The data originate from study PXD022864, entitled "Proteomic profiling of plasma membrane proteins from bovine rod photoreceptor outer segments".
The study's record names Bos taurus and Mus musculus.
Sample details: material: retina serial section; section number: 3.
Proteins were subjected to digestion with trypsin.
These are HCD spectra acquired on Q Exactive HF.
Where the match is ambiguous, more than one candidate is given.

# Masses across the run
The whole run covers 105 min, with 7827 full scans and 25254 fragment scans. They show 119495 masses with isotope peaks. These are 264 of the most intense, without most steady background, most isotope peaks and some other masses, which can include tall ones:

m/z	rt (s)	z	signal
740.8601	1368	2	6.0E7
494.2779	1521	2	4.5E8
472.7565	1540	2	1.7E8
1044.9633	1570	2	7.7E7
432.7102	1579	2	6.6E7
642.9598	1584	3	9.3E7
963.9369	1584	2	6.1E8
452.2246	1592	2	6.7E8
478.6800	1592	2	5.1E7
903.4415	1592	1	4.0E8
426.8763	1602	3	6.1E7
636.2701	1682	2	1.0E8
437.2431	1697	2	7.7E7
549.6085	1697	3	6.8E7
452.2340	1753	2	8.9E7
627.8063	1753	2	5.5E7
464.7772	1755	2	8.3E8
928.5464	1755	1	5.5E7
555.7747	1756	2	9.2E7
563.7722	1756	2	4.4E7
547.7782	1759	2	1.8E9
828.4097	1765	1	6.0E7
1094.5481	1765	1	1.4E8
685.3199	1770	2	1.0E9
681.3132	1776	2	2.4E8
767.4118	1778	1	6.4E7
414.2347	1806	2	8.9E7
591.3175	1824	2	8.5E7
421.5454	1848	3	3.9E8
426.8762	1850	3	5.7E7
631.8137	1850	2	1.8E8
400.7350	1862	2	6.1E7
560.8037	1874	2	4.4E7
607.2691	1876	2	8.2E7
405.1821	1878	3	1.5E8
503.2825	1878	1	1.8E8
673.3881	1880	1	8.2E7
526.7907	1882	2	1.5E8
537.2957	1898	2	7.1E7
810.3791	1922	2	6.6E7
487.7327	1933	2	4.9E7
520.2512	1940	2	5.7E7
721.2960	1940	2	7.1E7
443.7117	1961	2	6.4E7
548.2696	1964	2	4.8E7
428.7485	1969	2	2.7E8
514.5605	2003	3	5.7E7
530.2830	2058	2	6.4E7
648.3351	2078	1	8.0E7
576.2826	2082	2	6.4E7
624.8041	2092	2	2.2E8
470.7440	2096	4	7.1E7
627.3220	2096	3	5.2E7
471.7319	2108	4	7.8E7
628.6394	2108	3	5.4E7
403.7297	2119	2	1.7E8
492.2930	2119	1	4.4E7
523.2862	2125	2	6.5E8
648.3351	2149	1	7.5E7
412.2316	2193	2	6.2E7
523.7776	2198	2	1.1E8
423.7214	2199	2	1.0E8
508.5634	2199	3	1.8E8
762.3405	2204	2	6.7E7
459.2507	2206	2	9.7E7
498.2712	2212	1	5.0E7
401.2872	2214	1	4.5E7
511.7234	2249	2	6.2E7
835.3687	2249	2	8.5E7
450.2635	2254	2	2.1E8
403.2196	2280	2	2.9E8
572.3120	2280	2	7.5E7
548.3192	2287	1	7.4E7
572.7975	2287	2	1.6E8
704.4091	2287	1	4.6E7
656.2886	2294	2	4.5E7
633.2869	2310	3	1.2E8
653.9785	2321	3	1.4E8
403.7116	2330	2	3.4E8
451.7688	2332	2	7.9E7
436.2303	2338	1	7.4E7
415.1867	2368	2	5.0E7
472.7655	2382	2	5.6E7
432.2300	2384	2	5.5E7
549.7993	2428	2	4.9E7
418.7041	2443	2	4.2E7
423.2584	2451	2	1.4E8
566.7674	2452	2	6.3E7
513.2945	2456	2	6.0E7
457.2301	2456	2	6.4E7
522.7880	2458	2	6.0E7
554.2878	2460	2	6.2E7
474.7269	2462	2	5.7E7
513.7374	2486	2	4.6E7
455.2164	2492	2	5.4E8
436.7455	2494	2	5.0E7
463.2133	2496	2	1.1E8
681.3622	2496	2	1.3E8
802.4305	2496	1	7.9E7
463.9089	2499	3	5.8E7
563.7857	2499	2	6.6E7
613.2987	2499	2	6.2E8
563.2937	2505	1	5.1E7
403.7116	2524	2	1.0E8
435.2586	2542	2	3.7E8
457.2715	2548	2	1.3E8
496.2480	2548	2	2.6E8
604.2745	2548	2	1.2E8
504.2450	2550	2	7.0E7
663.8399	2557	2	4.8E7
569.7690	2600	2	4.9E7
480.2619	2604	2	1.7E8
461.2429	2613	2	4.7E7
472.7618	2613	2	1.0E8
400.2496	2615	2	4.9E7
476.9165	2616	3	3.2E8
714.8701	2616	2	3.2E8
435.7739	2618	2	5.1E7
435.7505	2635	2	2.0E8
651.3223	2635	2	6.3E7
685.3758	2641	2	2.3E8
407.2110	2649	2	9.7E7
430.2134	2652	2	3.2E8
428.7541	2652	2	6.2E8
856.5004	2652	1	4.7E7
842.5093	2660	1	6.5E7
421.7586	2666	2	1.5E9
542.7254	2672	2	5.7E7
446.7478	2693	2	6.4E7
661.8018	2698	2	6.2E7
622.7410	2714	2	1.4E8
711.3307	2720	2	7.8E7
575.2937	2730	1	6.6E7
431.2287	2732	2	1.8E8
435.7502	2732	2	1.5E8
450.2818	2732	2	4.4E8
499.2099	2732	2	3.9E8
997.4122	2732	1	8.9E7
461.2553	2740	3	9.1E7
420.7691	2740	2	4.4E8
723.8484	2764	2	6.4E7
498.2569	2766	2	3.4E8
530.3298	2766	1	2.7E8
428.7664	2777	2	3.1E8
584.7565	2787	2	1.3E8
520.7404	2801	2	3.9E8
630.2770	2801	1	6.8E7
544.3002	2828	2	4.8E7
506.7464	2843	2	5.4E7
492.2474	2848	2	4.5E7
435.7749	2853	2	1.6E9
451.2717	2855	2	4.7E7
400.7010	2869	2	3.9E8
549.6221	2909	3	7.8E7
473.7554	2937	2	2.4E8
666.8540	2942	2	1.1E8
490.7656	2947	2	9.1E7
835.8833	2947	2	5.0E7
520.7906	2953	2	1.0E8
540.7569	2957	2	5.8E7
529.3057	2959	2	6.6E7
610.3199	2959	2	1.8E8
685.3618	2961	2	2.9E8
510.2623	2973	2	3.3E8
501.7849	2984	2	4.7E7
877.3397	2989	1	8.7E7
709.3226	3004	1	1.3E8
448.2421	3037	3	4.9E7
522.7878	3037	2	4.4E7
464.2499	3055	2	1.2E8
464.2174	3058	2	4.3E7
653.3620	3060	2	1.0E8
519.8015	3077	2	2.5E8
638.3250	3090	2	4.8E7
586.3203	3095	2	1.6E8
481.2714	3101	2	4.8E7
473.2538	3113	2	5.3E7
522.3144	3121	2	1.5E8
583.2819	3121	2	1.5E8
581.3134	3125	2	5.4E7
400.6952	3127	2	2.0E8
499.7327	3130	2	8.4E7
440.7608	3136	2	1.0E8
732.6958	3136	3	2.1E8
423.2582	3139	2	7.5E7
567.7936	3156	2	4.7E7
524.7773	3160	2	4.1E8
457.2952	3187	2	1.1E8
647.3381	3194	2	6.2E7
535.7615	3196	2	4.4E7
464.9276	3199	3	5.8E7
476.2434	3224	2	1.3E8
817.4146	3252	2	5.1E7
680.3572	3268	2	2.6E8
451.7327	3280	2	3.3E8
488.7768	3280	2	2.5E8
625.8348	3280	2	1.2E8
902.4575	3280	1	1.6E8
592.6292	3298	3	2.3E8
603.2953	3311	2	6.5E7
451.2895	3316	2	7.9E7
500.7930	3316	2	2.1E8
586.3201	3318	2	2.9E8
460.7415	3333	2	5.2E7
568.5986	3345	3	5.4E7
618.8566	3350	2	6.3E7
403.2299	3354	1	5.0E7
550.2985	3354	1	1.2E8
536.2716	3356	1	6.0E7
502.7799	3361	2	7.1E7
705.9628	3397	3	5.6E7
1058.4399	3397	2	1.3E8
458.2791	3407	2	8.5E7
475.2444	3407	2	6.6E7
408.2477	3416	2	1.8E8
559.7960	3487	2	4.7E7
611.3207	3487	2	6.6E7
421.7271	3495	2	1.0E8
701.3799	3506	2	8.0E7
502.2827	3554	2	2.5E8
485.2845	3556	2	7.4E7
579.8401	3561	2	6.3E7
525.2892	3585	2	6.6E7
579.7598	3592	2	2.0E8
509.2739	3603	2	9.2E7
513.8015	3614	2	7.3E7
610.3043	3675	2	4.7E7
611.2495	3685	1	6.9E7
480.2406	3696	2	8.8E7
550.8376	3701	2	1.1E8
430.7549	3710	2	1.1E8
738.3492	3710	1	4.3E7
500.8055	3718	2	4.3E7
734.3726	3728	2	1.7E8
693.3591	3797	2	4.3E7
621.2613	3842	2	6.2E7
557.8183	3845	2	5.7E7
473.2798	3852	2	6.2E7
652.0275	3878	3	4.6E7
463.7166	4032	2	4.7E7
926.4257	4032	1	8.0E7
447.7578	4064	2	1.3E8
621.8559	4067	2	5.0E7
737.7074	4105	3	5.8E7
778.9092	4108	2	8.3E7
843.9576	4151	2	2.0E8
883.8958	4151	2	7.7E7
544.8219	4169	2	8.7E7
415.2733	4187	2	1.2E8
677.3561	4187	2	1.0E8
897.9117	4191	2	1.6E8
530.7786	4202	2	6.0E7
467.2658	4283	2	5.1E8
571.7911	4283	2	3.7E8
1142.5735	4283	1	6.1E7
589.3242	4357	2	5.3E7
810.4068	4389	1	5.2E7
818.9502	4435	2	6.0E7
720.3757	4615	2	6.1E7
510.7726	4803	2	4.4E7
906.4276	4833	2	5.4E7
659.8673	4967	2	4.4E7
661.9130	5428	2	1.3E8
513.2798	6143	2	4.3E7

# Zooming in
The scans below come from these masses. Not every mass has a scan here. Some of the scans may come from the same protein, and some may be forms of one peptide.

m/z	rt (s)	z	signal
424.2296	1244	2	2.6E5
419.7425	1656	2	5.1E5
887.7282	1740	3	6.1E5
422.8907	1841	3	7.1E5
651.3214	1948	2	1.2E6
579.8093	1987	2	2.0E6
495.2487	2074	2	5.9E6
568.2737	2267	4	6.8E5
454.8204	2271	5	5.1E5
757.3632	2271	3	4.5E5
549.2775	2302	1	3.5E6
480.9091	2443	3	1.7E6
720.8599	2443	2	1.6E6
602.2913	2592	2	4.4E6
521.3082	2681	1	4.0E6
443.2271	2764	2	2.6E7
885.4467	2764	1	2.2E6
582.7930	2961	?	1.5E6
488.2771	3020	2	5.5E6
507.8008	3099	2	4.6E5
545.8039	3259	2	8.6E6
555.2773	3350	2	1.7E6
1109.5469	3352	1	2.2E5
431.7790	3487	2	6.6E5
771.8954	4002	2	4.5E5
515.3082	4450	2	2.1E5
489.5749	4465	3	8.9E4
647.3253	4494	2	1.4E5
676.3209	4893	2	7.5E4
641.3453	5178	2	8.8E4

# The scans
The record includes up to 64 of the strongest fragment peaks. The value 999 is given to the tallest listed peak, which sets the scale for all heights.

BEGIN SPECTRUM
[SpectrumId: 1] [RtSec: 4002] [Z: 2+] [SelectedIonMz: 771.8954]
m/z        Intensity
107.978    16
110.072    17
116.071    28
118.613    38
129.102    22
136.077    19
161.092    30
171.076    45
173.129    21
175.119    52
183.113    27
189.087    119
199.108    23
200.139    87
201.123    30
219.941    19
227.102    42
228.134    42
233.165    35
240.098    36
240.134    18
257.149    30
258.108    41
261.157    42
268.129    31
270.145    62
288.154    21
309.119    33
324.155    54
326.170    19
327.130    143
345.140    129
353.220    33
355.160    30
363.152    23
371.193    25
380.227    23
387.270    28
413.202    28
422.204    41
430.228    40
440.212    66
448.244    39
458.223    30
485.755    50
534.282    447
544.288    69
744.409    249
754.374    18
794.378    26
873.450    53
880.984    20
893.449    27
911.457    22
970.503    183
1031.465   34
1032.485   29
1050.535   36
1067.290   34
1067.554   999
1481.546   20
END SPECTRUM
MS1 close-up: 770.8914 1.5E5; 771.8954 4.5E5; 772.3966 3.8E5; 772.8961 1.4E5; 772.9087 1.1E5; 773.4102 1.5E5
Best hit: STSSLPPEPMEIVR (99%)
From: Potassium voltage-gated channel subfamily B member 1 (Kcnb1, Q03717)
Marked peaks:
mz,ion
175.119,y1
387.270,y3
744.409,y6
873.450,y7
970.503,y8
485.755,y8^2
1067.554,y9
534.282,y9^2
189.087,b2
363.152,b4
1050.535,y9-NH3
171.076,b2-H2O
258.108,b3-H2O
345.140,b4-H2O
458.223,b5-H2O
161.092,a2
173.129,internal-SL-CO
183.113,internal-SL-H2O
199.108,internal-PE-CO
201.123,internal-SL
227.102,internal-PE
270.145,internal-SSL-H2O
288.154,internal-SSL
324.155,internal-PPE

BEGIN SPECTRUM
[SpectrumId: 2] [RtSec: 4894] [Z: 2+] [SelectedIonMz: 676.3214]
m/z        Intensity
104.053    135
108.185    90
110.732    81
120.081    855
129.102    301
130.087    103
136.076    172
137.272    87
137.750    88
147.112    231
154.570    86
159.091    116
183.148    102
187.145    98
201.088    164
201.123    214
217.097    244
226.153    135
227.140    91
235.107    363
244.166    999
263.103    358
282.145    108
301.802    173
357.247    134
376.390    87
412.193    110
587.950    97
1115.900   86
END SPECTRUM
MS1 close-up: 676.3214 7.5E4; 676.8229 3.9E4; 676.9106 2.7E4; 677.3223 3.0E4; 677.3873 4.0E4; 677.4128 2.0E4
Best hit: FDMDNWSVIPK (90%)
From: Beta-galactosidase-1-like protein 2 (Glb1l2, Q3UPY5)
Marked peaks:
mz,ion
147.112,y1
244.166,y2
357.247,y3
263.103,b2
129.102,y1-H2O
130.087,y1-NH3
226.153,y2-H2O
227.140,y2-NH3
235.107,a2
104.053,immonium M
120.081,immonium F
159.091,immonium W

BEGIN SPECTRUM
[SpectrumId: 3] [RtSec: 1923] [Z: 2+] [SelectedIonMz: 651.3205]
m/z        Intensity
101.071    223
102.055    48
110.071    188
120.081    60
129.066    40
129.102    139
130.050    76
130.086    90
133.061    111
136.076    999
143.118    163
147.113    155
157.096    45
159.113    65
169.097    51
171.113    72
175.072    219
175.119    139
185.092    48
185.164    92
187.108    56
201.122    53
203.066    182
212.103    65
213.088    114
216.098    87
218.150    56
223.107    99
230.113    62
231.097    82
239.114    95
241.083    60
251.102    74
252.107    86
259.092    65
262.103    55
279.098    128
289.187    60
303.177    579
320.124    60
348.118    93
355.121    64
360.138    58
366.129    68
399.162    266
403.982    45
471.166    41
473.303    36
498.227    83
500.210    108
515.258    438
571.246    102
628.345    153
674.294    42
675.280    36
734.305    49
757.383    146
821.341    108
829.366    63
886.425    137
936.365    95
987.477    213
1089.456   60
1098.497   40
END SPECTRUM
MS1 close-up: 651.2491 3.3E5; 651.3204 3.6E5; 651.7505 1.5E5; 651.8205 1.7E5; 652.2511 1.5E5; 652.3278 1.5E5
Best hit: VSQTEEIPDQR (99%)
From: Calmodulin-regulated spectrin-associated protein 1 (Camsap1, A2AHC3)
Marked peaks:
mz,ion
175.119,y1
303.177,y2
515.258,y4
628.345,y5
757.383,y6
886.425,y7
987.477,y8
187.108,b2
674.294,b6
498.227,y4-NH3
1098.497,y9-NH3
169.097,b2-H2O
159.113,a2
360.138,internal-TEE
101.071,immonium Q
102.055,immonium E

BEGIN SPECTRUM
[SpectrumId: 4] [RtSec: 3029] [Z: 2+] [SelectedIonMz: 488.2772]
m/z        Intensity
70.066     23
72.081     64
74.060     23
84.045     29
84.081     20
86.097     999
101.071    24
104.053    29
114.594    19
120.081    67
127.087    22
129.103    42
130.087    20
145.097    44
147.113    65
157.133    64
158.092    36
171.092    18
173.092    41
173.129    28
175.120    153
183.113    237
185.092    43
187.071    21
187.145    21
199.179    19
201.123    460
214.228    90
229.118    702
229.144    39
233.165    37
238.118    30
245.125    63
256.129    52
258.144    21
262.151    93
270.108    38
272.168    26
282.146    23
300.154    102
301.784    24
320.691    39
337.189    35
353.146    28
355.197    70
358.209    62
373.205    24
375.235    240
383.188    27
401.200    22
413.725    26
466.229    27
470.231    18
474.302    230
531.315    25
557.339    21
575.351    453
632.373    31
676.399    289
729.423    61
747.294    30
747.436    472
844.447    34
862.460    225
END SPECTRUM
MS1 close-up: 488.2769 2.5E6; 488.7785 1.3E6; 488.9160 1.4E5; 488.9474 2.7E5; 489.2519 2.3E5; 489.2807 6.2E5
Best hit: LDATTVLSR (99%)
From: ATP synthase F(1) complex catalytic subunit beta, mitochondrial (Atp5f1b, P56480)
Marked peaks:
mz,ion
175.120,y1
262.151,y2
375.235,y3
474.302,y4
575.351,y5
676.399,y6
747.436,y7
862.460,y8
229.118,b2
300.154,b3
401.200,b4
158.092,y1-NH3
245.125,y2-NH3
358.209,y3-NH3
229.144,y4-NH3^2
557.339,y5-H2O
729.423,y7-H2O
844.447,y8-H2O
282.146,b3-H2O
383.188,b4-H2O
201.123,a2
373.205,a4
145.097,internal-AT-CO
173.092,internal-AT
187.071,internal-DA
72.081,immonium V
74.060,immonium T
86.097,immonium L/I

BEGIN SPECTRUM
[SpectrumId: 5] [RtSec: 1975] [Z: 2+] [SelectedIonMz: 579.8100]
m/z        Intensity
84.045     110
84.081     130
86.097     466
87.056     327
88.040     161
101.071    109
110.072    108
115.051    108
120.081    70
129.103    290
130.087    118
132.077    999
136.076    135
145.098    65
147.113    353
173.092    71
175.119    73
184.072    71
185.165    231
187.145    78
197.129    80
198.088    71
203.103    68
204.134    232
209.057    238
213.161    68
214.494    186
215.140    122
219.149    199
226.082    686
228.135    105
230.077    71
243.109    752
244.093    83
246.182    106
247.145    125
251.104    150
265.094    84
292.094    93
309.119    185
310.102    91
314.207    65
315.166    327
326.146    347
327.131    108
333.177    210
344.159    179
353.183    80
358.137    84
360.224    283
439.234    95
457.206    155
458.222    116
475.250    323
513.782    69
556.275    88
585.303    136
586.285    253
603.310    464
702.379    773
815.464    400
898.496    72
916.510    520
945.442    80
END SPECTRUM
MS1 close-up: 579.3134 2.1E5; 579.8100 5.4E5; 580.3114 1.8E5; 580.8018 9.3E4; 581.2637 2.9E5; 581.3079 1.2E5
Best hit: NQTLVQDNVK (99%)
From: Aquaporin-1 (Aqp1, Q02013)
Marked peaks:
mz,ion
147.113,y1
246.182,y2
360.224,y3
475.250,y4
603.310,y5
702.379,y6
815.464,y7
916.510,y8
243.109,b2
344.159,b3
129.103,y1-H2O
130.087,y1-NH3
458.222,y4-NH3
585.303,y5-H2O
586.285,y5-NH3
898.496,y8-H2O
513.782,y9-H2O^2
226.082,b2-NH3
326.146,b3-H2O
327.131,b3-NH3
439.234,b4-H2O
87.056,a1
185.165,internal-LV-CO
187.145,internal-TL-CO
197.129,internal-TL-H2O
213.161,internal-LV
215.140,internal-TL
228.135,internal-VQ
230.077,internal-DN
244.093,internal-QD
314.207,internal-TLV
358.137,internal-QDN
457.206,internal-VQDN
84.045,immonium Q-NH3
84.081,immonium K-NH3
86.097,immonium L/I
88.040,immonium D
101.071,immonium Q

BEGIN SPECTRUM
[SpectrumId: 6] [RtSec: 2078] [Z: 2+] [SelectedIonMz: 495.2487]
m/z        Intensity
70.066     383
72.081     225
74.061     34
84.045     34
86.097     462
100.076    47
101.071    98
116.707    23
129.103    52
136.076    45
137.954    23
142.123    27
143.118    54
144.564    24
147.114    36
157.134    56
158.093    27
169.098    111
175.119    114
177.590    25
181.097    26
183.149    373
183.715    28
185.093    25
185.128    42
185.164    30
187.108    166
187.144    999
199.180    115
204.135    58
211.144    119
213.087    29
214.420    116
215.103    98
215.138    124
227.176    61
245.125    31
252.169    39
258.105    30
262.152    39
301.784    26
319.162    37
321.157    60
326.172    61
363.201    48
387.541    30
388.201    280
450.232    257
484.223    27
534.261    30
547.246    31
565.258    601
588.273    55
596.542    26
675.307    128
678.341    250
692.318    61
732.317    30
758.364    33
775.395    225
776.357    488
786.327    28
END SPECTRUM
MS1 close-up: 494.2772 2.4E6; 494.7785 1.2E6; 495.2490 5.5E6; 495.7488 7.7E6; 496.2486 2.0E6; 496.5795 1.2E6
Best hit: VDPLDSTSR (99%)
From: ATP synthase F(1) complex catalytic subunit beta, mitochondrial (Atp5f1b, P56480)
Marked peaks:
mz,ion
175.119,y1
262.152,y2
363.201,y3
450.232,y4
565.258,y5
678.341,y6
775.395,y7
388.201,y7^2
215.103,b2
158.093,y1-NH3
245.125,y2-NH3
547.246,y5-H2O
758.364,y7-NH3
187.108,a2
183.149,internal-PL-CO
185.093,internal-DP-CO
211.144,internal-PL
213.087,internal-DP
326.172,internal-DPL
70.066,immonium P
72.081,immonium V
74.061,immonium T
86.097,immonium L/I

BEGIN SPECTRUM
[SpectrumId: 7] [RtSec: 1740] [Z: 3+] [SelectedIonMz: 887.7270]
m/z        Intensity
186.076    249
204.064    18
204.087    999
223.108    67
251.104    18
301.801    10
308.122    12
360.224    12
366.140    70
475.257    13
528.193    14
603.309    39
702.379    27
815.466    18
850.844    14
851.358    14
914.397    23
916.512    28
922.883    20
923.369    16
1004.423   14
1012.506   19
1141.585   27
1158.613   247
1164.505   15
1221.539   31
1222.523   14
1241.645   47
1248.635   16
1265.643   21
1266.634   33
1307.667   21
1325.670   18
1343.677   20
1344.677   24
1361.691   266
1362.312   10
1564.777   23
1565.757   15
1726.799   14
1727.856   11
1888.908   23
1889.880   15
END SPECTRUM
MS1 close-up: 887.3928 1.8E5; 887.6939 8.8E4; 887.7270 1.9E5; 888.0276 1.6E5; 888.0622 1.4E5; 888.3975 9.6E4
Best hit: N(HexNAc5Hex3)QTLVQDNVK via the M+1 peak (90%)
From: Aquaporin-1 (Aqp1, Q02013)
Marked peaks:
mz,ion
360.224,y3
475.257,y4
603.309,y5
702.379,y6
815.466,y7
916.512,y8
1012.506,b9
186.076,ox HexNAc-H2O
204.087,ox HexNAc
366.140,ox HexHexNAc
528.193,ox Hex2HexNAc
1158.613,Y0
1361.691,Y1
1564.777,Y2
1726.799,Y3
1888.908,Y4

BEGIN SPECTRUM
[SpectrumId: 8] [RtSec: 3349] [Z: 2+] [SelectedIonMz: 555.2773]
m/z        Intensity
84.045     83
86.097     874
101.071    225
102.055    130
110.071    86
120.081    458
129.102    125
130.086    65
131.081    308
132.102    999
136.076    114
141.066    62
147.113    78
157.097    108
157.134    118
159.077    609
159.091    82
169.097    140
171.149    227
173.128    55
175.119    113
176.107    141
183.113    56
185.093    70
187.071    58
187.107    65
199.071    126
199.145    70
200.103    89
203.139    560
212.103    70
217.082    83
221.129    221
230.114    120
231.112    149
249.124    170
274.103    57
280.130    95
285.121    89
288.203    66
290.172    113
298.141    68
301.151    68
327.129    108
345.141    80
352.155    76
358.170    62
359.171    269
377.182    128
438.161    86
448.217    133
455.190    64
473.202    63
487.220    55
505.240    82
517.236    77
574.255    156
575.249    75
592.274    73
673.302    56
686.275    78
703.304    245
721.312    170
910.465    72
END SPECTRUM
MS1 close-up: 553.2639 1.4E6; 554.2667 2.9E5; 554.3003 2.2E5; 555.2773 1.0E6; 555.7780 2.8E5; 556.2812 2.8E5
Best hit: FTQAGSEVSAL (99%)
From: ATP synthase F(1) complex catalytic subunit beta, mitochondrial (Atp5f1b, P56480)
Marked peaks:
mz,ion
132.102,y1
203.139,y2
290.172,y3
249.124,b2
377.182,b3
448.217,b4
505.240,b5
592.274,b6
721.312,b7
231.112,b2-H2O
359.171,b3-H2O
575.249,b6-NH3
703.304,b7-H2O
221.129,a2
131.081,internal-SA-CO
141.066,internal-SA-H2O
159.077,internal-SA
169.097,internal-VS-H2O
187.107,internal-VS
199.071,internal-SE-H2O
200.103,internal-QA
212.103,internal-TQ-H2O
217.082,internal-SE
230.114,internal-TQ
274.103,internal-GSE
301.151,internal-TQA
345.141,internal-AGSE
358.170,internal-TQAG
84.045,immonium E-H2O
86.097,immonium L/I
101.071,immonium Q
102.055,immonium E
120.081,immonium F

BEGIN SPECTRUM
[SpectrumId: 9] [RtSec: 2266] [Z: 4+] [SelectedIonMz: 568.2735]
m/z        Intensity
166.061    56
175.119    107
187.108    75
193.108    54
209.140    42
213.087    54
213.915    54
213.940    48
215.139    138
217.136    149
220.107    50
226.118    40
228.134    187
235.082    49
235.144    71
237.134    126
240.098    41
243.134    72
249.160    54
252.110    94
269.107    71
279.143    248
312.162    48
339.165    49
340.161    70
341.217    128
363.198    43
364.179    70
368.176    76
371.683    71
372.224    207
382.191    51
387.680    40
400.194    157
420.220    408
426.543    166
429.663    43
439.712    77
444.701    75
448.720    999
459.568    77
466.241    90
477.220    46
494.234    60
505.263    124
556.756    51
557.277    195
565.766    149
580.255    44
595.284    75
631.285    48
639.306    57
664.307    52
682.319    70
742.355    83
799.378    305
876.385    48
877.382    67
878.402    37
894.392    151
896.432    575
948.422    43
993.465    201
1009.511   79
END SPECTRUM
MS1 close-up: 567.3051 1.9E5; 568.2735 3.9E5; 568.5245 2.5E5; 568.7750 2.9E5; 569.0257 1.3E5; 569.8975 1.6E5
Best hit: LENHTSPDVHMLPGGGAHGSTR (99%)
From: Potassium voltage-gated channel subfamily B member 1 (Kcnb1, Q03717)
Marked peaks:
mz,ion
175.119,y1
363.198,y3
420.220,y4
557.277,y5
279.143,y5^2
742.355,y8
371.683,y8^2
799.378,y9
400.194,y9^2
896.432,y10
448.720,y10^2
1009.511,y11
505.263,y11^2
639.306,y13^2
426.543,y13^3
459.568,y14^3
243.134,b2
494.234,b4
595.284,b5
682.319,b6
894.392,b8
993.465,b9
565.766,b10^2
631.285,b11^2
439.712,y10-H2O^2
339.165,b3-H2O
664.307,b6-H2O
876.385,b8-H2O
556.756,b10-H2O^2
215.139,a2
466.241,a4
209.140,internal-VH-CO
213.087,internal-PD
237.134,internal-VH
252.110,internal-NH
269.107,internal-HM
340.161,internal-PGGGA
368.176,internal-VHM
382.191,internal-HML
477.220,internal-PGGGAH
580.255,internal-PDVHM

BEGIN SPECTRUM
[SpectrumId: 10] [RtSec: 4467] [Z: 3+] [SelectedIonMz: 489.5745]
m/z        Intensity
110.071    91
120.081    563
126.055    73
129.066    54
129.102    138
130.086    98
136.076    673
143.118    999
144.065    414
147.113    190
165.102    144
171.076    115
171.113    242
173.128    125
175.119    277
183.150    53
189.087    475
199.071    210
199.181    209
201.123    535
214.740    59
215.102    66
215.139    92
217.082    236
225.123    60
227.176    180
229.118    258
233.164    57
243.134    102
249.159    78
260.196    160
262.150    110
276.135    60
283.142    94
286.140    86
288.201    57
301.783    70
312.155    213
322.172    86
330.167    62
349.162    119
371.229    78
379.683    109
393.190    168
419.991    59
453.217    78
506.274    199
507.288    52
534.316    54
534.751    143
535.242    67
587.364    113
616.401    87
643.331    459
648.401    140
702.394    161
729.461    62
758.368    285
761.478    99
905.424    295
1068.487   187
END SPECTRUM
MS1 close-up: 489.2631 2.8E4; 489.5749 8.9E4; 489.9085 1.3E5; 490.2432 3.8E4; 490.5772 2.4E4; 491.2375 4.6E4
Best hit: AVDLYFDHLMSR (99%)
From: a variant or close relative of Beta-galactosidase-1-like protein 2 (Glb1l2, Q3UPY5)
Marked peaks:
mz,ion
175.119,y1
262.150,y2
393.190,y3
506.274,y4
643.331,y5
322.172,y5^2
758.368,y6
379.683,y6^2
905.424,y7
453.217,y7^2
1068.487,y8
534.751,y8^2
171.113,b2
286.140,b3
143.118,a2
201.123,internal-DL-CO
215.102,internal-VD
229.118,internal-DL
110.071,immonium H
120.081,immonium F
136.076,immonium Y

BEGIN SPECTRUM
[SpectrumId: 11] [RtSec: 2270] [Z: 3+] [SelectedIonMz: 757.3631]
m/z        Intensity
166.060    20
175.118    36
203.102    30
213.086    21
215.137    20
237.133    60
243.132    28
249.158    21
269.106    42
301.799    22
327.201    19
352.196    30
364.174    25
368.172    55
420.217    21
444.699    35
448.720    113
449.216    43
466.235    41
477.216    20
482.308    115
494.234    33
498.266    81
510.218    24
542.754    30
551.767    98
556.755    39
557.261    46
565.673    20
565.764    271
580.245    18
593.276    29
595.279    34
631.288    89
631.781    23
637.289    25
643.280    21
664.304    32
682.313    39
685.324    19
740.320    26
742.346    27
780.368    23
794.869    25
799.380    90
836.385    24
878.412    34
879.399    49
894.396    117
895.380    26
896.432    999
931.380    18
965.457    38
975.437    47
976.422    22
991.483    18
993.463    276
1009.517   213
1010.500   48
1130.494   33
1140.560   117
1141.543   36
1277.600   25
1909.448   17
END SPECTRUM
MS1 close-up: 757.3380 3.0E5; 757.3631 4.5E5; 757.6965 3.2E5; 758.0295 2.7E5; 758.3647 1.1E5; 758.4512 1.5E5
The same neutral mass as scan 9, at another charge and at about the same time. Shared peaks include scan 9's b11^2, y1, y4, y8, y9, y10, y10^2 and y11.
Best hit: LENHTSPDVHMLPGGGAHGSTR (99%)
From: Potassium voltage-gated channel subfamily B member 1 (Kcnb1, Q03717)
Marked peaks:
mz,ion
175.118,y1
420.217,y4
685.324,y7
742.346,y8
799.380,y9
896.432,y10
448.720,y10^2
1009.517,y11
1140.560,y12
1277.600,y13
243.132,b2
494.234,b4
595.279,b5
682.313,b6
894.396,b8
993.463,b9
565.764,b10^2
631.288,b11^2
878.412,y10-H2O
879.399,y10-NH3
477.216,b4-NH3
664.304,b6-H2O
975.437,b9-H2O
976.422,b9-NH3
556.755,b10-H2O^2
215.137,a2
213.086,internal-PD
237.133,internal-VH
269.106,internal-HM
368.172,internal-VHM
449.216,internal-PDVH
557.261,b10-H2O^2 13C

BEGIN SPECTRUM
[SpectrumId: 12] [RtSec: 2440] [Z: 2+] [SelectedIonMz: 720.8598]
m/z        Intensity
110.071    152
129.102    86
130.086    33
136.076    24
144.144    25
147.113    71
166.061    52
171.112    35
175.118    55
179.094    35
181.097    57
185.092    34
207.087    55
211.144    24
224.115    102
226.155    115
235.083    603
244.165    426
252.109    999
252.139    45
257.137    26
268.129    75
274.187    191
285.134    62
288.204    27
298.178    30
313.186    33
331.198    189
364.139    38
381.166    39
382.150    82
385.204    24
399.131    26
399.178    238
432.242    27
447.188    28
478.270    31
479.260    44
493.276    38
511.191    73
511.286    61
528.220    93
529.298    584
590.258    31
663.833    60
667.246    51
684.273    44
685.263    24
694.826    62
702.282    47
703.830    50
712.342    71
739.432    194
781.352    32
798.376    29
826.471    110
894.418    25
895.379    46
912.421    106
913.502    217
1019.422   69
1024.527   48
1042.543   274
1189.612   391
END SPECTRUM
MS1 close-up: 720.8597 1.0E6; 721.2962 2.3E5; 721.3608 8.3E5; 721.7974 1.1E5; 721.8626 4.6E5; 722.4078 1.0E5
Best hit: NHFESSPLPTSPK (99%)
From: Potassium voltage-gated channel subfamily B member 1 (Kcnb1, Q03717)
Marked peaks:
mz,ion
147.113,y1
244.165,y2
331.198,y3
432.242,y4
529.298,y5
739.432,y7
826.471,y8
913.502,y9
1042.543,y10
1189.612,y11
663.833,y12^2
252.109,b2
399.178,b3
528.220,b4
702.282,b6
912.421,b8
129.102,y1-H2O
130.086,y1-NH3
226.155,y2-H2O
313.186,y3-H2O
511.286,y5-H2O
1024.527,y10-H2O
235.083,b2-NH3
381.166,b3-H2O
382.150,b3-NH3
511.191,b4-NH3
684.273,b6-H2O
685.263,b6-NH3
894.418,b8-H2O
224.115,a2
712.342,precursor-NH3^2
185.092,internal-SP
211.144,internal-PL
257.137,internal-HF-CO
285.134,internal-HF
298.178,internal-SPL
110.071,immonium H

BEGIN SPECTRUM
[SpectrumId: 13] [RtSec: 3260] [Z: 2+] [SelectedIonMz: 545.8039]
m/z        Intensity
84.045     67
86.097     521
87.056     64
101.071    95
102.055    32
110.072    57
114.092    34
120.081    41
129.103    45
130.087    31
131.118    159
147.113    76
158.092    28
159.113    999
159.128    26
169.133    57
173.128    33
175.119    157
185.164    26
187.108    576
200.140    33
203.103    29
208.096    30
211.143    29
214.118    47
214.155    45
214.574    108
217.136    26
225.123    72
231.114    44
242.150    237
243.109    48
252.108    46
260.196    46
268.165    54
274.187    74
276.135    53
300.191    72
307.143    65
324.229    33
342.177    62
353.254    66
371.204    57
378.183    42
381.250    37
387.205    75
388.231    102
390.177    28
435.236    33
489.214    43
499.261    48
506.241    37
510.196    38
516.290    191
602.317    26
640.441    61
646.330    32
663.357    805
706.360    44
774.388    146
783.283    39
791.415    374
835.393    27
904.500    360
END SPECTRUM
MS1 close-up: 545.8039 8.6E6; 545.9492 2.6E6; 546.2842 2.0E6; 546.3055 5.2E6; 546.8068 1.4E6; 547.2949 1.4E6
Best hit: SVLQFQNVR (99%)
From: Potassium voltage-gated channel subfamily B member 1 (Kcnb1, Q03717) (or a close relative)
Marked peaks:
mz,ion
175.119,y1
274.187,y2
388.231,y3
516.290,y4
663.357,y5
791.415,y6
904.500,y7
187.108,b2
300.191,b3
158.092,y1-NH3
371.204,y3-NH3
499.261,y4-NH3
646.330,y5-NH3
774.388,y6-NH3
159.113,a2
214.155,internal-LQ-CO
242.150,internal-LQ
243.109,internal-QN
276.135,internal-QF
390.177,internal-FQN
84.045,immonium Q-NH3
86.097,immonium L/I
87.056,immonium N
101.071,immonium Q
120.081,immonium F
Probably co-isolated: VNQIGSVTESIQAC(cam)K [z=3] - y1 147.113, b2 214.118, y2 307.143, b3 342.177, y3 378.183, y4 506.241, y6 706.360, y7 835.393

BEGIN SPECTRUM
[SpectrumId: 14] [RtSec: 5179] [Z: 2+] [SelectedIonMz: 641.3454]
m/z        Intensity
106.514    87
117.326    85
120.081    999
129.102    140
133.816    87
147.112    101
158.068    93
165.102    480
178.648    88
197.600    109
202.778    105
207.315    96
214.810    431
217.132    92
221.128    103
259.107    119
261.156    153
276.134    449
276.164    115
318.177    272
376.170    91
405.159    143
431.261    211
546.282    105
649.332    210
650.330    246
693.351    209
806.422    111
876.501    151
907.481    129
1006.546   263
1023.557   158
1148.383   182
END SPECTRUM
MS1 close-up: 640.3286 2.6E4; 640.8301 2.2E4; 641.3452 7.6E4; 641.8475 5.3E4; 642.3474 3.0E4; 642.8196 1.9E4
Best hit: FQVTIFDLGGGK (99%)
From: ADP-ribosylation factor-like protein 13B (Arl13b, Q640N2)
Marked peaks:
mz,ion
147.112,y1
261.156,y3
318.177,y4
431.261,y5
546.282,y6
693.351,y7
907.481,y9
1006.546,y10
276.134,b2
129.102,y1-H2O
259.107,b2-NH3
120.081,immonium F

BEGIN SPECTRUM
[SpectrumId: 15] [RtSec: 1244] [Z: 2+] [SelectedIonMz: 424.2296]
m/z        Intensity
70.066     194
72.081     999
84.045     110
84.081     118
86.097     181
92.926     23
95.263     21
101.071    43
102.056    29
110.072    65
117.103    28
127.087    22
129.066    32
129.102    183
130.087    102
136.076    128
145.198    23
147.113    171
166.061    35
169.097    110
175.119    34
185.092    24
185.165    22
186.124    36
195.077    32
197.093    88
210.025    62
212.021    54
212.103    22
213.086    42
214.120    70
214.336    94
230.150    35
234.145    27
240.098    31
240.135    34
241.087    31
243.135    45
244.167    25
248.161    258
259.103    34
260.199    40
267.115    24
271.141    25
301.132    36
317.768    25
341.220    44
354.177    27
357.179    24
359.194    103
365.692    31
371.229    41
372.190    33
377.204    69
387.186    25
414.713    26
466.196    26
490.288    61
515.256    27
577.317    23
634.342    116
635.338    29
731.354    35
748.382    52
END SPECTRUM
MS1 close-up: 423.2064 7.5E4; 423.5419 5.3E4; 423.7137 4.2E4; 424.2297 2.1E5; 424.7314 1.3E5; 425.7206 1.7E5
Best hit: VNGSLETK (99%)
From: Non-selective voltage-gated ion channel VDAC1 (Vdac1, Q60932)
Marked peaks:
mz,ion
147.113,y1
248.161,y2
377.204,y3
490.288,y4
577.317,y5
634.342,y6
748.382,y7
214.120,b2
271.141,b3
129.102,y1-H2O
130.087,y1-NH3
230.150,y2-H2O
359.194,y3-H2O
731.354,y7-NH3
365.692,y7-H2O^2
197.093,b2-NH3
186.124,a2
243.135,internal-LE
259.103,internal-NGS
372.190,internal-NGSL
387.186,internal-GSLE
72.081,immonium V
84.045,immonium E-H2O
84.081,immonium K-NH3
86.097,immonium L/I
102.056,immonium E

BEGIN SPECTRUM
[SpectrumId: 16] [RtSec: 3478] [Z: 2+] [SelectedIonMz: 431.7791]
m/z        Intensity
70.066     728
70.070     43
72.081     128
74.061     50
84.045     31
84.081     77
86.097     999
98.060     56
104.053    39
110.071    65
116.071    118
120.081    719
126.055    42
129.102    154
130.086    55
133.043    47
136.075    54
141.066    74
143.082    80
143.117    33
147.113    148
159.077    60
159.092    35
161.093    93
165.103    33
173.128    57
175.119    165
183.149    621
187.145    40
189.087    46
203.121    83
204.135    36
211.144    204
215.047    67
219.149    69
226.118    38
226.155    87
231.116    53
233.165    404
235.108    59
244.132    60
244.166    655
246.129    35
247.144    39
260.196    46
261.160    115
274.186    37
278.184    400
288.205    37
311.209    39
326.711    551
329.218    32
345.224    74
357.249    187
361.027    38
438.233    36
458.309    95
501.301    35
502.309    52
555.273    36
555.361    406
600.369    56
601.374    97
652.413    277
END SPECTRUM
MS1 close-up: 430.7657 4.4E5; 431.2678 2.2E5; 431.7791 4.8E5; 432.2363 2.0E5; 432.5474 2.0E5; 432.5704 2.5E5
Best hit: PLPPLAVR (99%)
From: ADP-ribosylation factor-like protein 13B (Arl13b, Q640N2)
Marked peaks:
mz,ion
175.119,y1
274.186,y2
345.224,y3
458.309,y4
555.361,y5
278.184,y5^2
652.413,y6
326.711,y6^2
211.144,b2
183.149,a2
70.066,immonium P
72.081,immonium V
86.097,immonium L/I

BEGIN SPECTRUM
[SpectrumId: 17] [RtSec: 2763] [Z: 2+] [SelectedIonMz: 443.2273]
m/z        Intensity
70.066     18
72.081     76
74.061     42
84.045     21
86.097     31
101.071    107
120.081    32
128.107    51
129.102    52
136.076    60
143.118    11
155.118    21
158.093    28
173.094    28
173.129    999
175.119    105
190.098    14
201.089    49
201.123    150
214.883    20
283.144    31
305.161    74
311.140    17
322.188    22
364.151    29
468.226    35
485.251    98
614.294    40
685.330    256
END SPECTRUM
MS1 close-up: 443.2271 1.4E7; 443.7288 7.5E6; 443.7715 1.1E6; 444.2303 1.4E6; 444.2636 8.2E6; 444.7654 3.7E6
Best hit: TVAQ(deam)YFR (99%)
From: Protein argonaute-3 (Ago3, Q8CJF9)
Marked peaks:
mz,ion
175.119,y1
322.188,y2
485.251,y3
614.294,y4
685.330,y5
201.123,b2
158.093,y1-NH3
305.161,y2-NH3
468.226,y3-NH3
74.061,a1
173.129,a2
201.089,internal-AQ(deam)
283.144,internal-YF-CO
311.140,internal-YF
364.151,internal-AQ(deam)Y
72.081,immonium V
120.081,immonium F
136.076,immonium Y

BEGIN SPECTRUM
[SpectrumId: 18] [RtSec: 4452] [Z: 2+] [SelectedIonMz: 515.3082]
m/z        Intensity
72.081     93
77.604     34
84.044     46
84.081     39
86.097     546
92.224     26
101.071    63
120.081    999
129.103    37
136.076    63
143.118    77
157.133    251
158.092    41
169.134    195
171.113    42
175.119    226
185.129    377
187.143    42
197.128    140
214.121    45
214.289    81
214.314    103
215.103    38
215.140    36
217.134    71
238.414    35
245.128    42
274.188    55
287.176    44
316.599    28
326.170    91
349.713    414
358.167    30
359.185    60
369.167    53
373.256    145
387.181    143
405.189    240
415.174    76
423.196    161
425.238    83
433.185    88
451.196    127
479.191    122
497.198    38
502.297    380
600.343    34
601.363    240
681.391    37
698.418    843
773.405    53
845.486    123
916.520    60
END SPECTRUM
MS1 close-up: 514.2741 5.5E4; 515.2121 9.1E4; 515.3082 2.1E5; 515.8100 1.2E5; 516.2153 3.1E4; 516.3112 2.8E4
Best hit: LAFPVEVVR (99%)
From: Intraflagellar transport protein 172 homolog (Ift172, Q6VH22)
Marked peaks:
mz,ion
175.119,y1
274.188,y2
373.256,y3
502.297,y4
601.363,y5
698.418,y6
349.713,y6^2
845.486,y7
916.520,y8
185.129,b2
158.092,y1-NH3
681.391,y6-NH3
157.133,a2
169.134,internal-PV-CO
197.128,internal-PV
217.134,internal-FP-CO
245.128,internal-FP
326.170,internal-PVE
425.238,internal-PVEV
72.081,immonium V
84.044,immonium E-H2O
86.097,immonium L/I
120.081,immonium F

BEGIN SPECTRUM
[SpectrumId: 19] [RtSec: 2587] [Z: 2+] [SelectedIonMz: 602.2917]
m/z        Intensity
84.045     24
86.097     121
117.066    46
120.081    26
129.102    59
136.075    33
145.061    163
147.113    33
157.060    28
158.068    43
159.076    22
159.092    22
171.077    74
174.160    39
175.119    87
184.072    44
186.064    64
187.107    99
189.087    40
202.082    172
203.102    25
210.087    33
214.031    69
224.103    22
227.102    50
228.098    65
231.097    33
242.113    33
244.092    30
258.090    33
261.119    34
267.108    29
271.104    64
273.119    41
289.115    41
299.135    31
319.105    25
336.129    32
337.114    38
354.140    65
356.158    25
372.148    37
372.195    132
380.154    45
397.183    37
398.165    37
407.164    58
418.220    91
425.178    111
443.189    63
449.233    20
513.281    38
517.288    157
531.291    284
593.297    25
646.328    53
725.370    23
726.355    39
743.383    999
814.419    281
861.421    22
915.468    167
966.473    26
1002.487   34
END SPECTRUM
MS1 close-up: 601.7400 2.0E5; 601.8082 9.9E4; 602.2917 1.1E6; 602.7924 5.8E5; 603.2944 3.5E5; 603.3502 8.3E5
Best hit: SGGSTAPEVGWR (99%)
From: Potassium voltage-gated channel subfamily B member 1 (Kcnb1, Q03717)
Marked peaks:
mz,ion
175.119,y1
418.220,y3
517.288,y4
646.328,y5
743.383,y6
372.195,y6^2
814.419,y7
915.468,y8
145.061,b2
202.082,b3
289.115,b4
725.370,y6-H2O
726.355,y6-NH3
449.233,y8-H2O^2
184.072,b3-H2O
271.104,b4-H2O
372.148,b5-H2O
443.189,b6-H2O
117.066,a2
261.119,a4
171.077,internal-ST-H2O
189.087,internal-ST
227.102,internal-PE
84.045,immonium E-H2O
159.092,immonium W

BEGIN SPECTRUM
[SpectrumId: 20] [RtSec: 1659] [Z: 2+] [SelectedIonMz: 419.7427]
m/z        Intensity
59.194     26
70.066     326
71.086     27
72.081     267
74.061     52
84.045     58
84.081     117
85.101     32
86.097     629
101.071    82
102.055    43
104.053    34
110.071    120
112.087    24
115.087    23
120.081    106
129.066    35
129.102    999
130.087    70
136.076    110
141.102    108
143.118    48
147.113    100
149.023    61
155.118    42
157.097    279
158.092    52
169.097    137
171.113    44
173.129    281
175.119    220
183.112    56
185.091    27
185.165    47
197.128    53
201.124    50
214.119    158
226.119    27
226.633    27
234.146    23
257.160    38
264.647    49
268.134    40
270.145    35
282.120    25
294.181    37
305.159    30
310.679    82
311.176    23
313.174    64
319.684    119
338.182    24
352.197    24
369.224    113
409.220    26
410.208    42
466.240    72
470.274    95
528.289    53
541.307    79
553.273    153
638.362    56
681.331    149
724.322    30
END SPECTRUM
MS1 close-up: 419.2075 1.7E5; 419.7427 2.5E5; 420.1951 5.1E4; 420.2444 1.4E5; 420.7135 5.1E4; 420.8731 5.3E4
Best hit: TVPATPPR (99%)
From: SH3-containing GRB2-like protein 3-interacting protein 1 (Sgip1, Q8VD37)
Marked peaks:
mz,ion
175.119,y1
369.224,y3
470.274,y4
541.307,y5
638.362,y6
319.684,y6^2
201.124,b2
158.092,y1-NH3
352.197,y3-NH3
226.633,y4-H2O^2
310.679,y6-H2O^2
183.112,b2-H2O
74.061,a1
173.129,a2
270.145,internal-PAT
70.066,immonium P
72.081,immonium V
112.087,immonium R-NH3
Probably co-isolated: GVGASGSFR [z=2] - b2 157.097, b3 214.119, y3 409.220, y4 466.240, y5 553.273, y7 681.331

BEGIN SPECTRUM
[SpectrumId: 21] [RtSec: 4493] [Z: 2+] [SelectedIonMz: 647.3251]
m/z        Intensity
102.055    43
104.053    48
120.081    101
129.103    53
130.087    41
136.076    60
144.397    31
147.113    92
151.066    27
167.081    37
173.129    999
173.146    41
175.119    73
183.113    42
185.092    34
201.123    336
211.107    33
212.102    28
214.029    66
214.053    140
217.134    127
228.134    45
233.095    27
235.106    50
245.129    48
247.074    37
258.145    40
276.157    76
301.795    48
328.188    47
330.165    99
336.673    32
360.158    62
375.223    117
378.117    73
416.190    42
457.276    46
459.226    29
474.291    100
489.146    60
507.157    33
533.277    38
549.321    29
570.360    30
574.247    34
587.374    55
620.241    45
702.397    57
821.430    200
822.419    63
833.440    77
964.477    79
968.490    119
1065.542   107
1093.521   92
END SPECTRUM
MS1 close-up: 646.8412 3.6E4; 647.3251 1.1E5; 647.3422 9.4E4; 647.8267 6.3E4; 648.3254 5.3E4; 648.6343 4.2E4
Best hit: SIEMMDIVVEK (99%)
From: Potassium voltage-gated channel subfamily B member 1 (Kcnb1, Q03717)
Marked peaks:
mz,ion
147.113,y1
276.157,y2
375.223,y3
474.291,y4
587.374,y5
702.397,y6
833.440,y7
964.477,y8
1093.521,y9
201.123,b2
330.165,b3
129.103,y1-H2O
130.087,y1-NH3
258.145,y2-H2O
183.113,b2-H2O
173.129,a2
247.074,internal-MD
328.188,internal-DIV
360.158,internal-MDI
378.117,internal-MMD
459.226,internal-MDIV
507.157,internal-EMMD
102.055,immonium E
104.053,immonium M

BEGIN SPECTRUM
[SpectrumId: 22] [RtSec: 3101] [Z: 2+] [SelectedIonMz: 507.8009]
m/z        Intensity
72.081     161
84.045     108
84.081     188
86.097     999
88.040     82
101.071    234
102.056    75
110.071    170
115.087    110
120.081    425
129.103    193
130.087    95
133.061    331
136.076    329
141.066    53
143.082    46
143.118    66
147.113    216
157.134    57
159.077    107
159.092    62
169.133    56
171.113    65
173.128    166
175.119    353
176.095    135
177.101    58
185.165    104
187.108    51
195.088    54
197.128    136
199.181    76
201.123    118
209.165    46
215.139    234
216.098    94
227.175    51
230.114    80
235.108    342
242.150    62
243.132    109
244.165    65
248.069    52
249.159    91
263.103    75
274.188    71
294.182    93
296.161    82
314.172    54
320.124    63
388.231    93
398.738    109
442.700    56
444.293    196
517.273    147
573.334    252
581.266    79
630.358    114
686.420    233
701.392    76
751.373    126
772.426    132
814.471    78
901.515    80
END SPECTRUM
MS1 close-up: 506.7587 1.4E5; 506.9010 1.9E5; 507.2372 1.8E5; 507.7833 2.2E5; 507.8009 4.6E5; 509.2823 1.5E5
Best hit: LSQLEAVVR (99%)
From: Voltage-dependent calcium channel subunit alpha-2/delta-4 (Cacna2d4, Q5RJF7)
Marked peaks:
mz,ion
175.119,y1
274.188,y2
444.293,y4
573.334,y5
686.420,y6
814.471,y7
901.515,y8
201.123,b2
398.738,y7-H2O^2
173.128,a2
72.081,immonium V
84.045,immonium E-H2O
86.097,immonium L/I
101.071,immonium Q
102.056,immonium E
Probably co-isolated: ELAALEAAAR [z=2] - b2 243.132, b3 314.172, y4 388.231, y5 517.273, y6 630.358, y7 701.392, y8 772.426

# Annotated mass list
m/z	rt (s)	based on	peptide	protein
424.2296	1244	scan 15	VNGSLETK	Vdac1
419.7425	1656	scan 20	TVPATPPR	Sgip1
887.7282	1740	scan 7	N(HexNAc5Hex3)QTLVQDNVK via the M+1 peak	Aqp1
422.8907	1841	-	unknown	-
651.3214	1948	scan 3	VSQTEEIPDQR	Camsap1
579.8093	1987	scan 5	NQTLVQDNVK	Aqp1
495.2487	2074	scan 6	VDPLDSTSR	Atp5f1b
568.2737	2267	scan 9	LENHTSPDVHMLPGGGAHGSTR	Kcnb1
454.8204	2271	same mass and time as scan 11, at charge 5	LENHTSPDVHMLPGGGAHGSTR	Kcnb1
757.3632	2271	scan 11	LENHTSPDVHMLPGGGAHGSTR	Kcnb1
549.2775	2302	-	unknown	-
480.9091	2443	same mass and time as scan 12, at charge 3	NHFESSPLPTSPK	Kcnb1
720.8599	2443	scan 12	NHFESSPLPTSPK	Kcnb1
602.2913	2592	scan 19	SGGSTAPEVGWR	Kcnb1
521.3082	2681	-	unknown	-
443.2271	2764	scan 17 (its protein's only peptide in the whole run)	TVAQ(deam)YFR	Ago3 (rests on one peptide)
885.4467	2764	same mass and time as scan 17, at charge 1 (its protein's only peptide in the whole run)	TVAQ(deam)YFR	Ago3 (rests on one peptide)
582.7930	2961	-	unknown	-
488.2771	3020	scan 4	LDATTVLSR	Atp5f1b
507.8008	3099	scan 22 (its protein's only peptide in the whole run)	LSQLEAVVR	Cacna2d4 (rests on one peptide)
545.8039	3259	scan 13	SVLQFQNVR	Kcnb1 (or a close relative)
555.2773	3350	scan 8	FTQAGSEVSAL	Atp5f1b
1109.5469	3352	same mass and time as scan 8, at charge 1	FTQAGSEVSAL	Atp5f1b
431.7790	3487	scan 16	PLPPLAVR	Arl13b
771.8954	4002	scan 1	STSSLPPEPMEIVR	Kcnb1
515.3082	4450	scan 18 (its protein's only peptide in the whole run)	LAFPVEVVR	Ift172 (rests on one peptide)
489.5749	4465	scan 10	AVDLYFDHLMSR	a variant or close relative of Glb1l2
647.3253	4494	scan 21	SIEMMDIVVEK	Kcnb1
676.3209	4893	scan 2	FDMDNWSVIPK	Glb1l2
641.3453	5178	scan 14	FQVTIFDLGGGK	Arl13b

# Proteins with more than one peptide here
- Scans 1, 9, 11, 12, 13, 19 and 21: 6 peptides of Potassium voltage-gated channel subfamily B member 1 (Kcnb1, Q03717). These scans cover residues 12-25, 285-293, 457-467, 616-627, 794-806 and 832-853 of its 857 residues. 1 of the peptides could also come from a close relative.
- Scans 2 and 10: 2 peptides of Beta-galactosidase-1-like protein 2 (Glb1l2, Q3UPY5) or of its close relatives.
- Scans 4, 6 and 8: 3 peptides of ATP synthase F(1) complex catalytic subunit beta, mitochondrial (Atp5f1b, P56480). These scans cover residues 311-321, 379-387 and 398-406 of its 529 residues.
- Scans 14 and 16: 2 peptides of ADP-ribosylation factor-like protein 13B (Arl13b, Q640N2). These scans cover residues 65-76 and 408-415 of its 427 residues.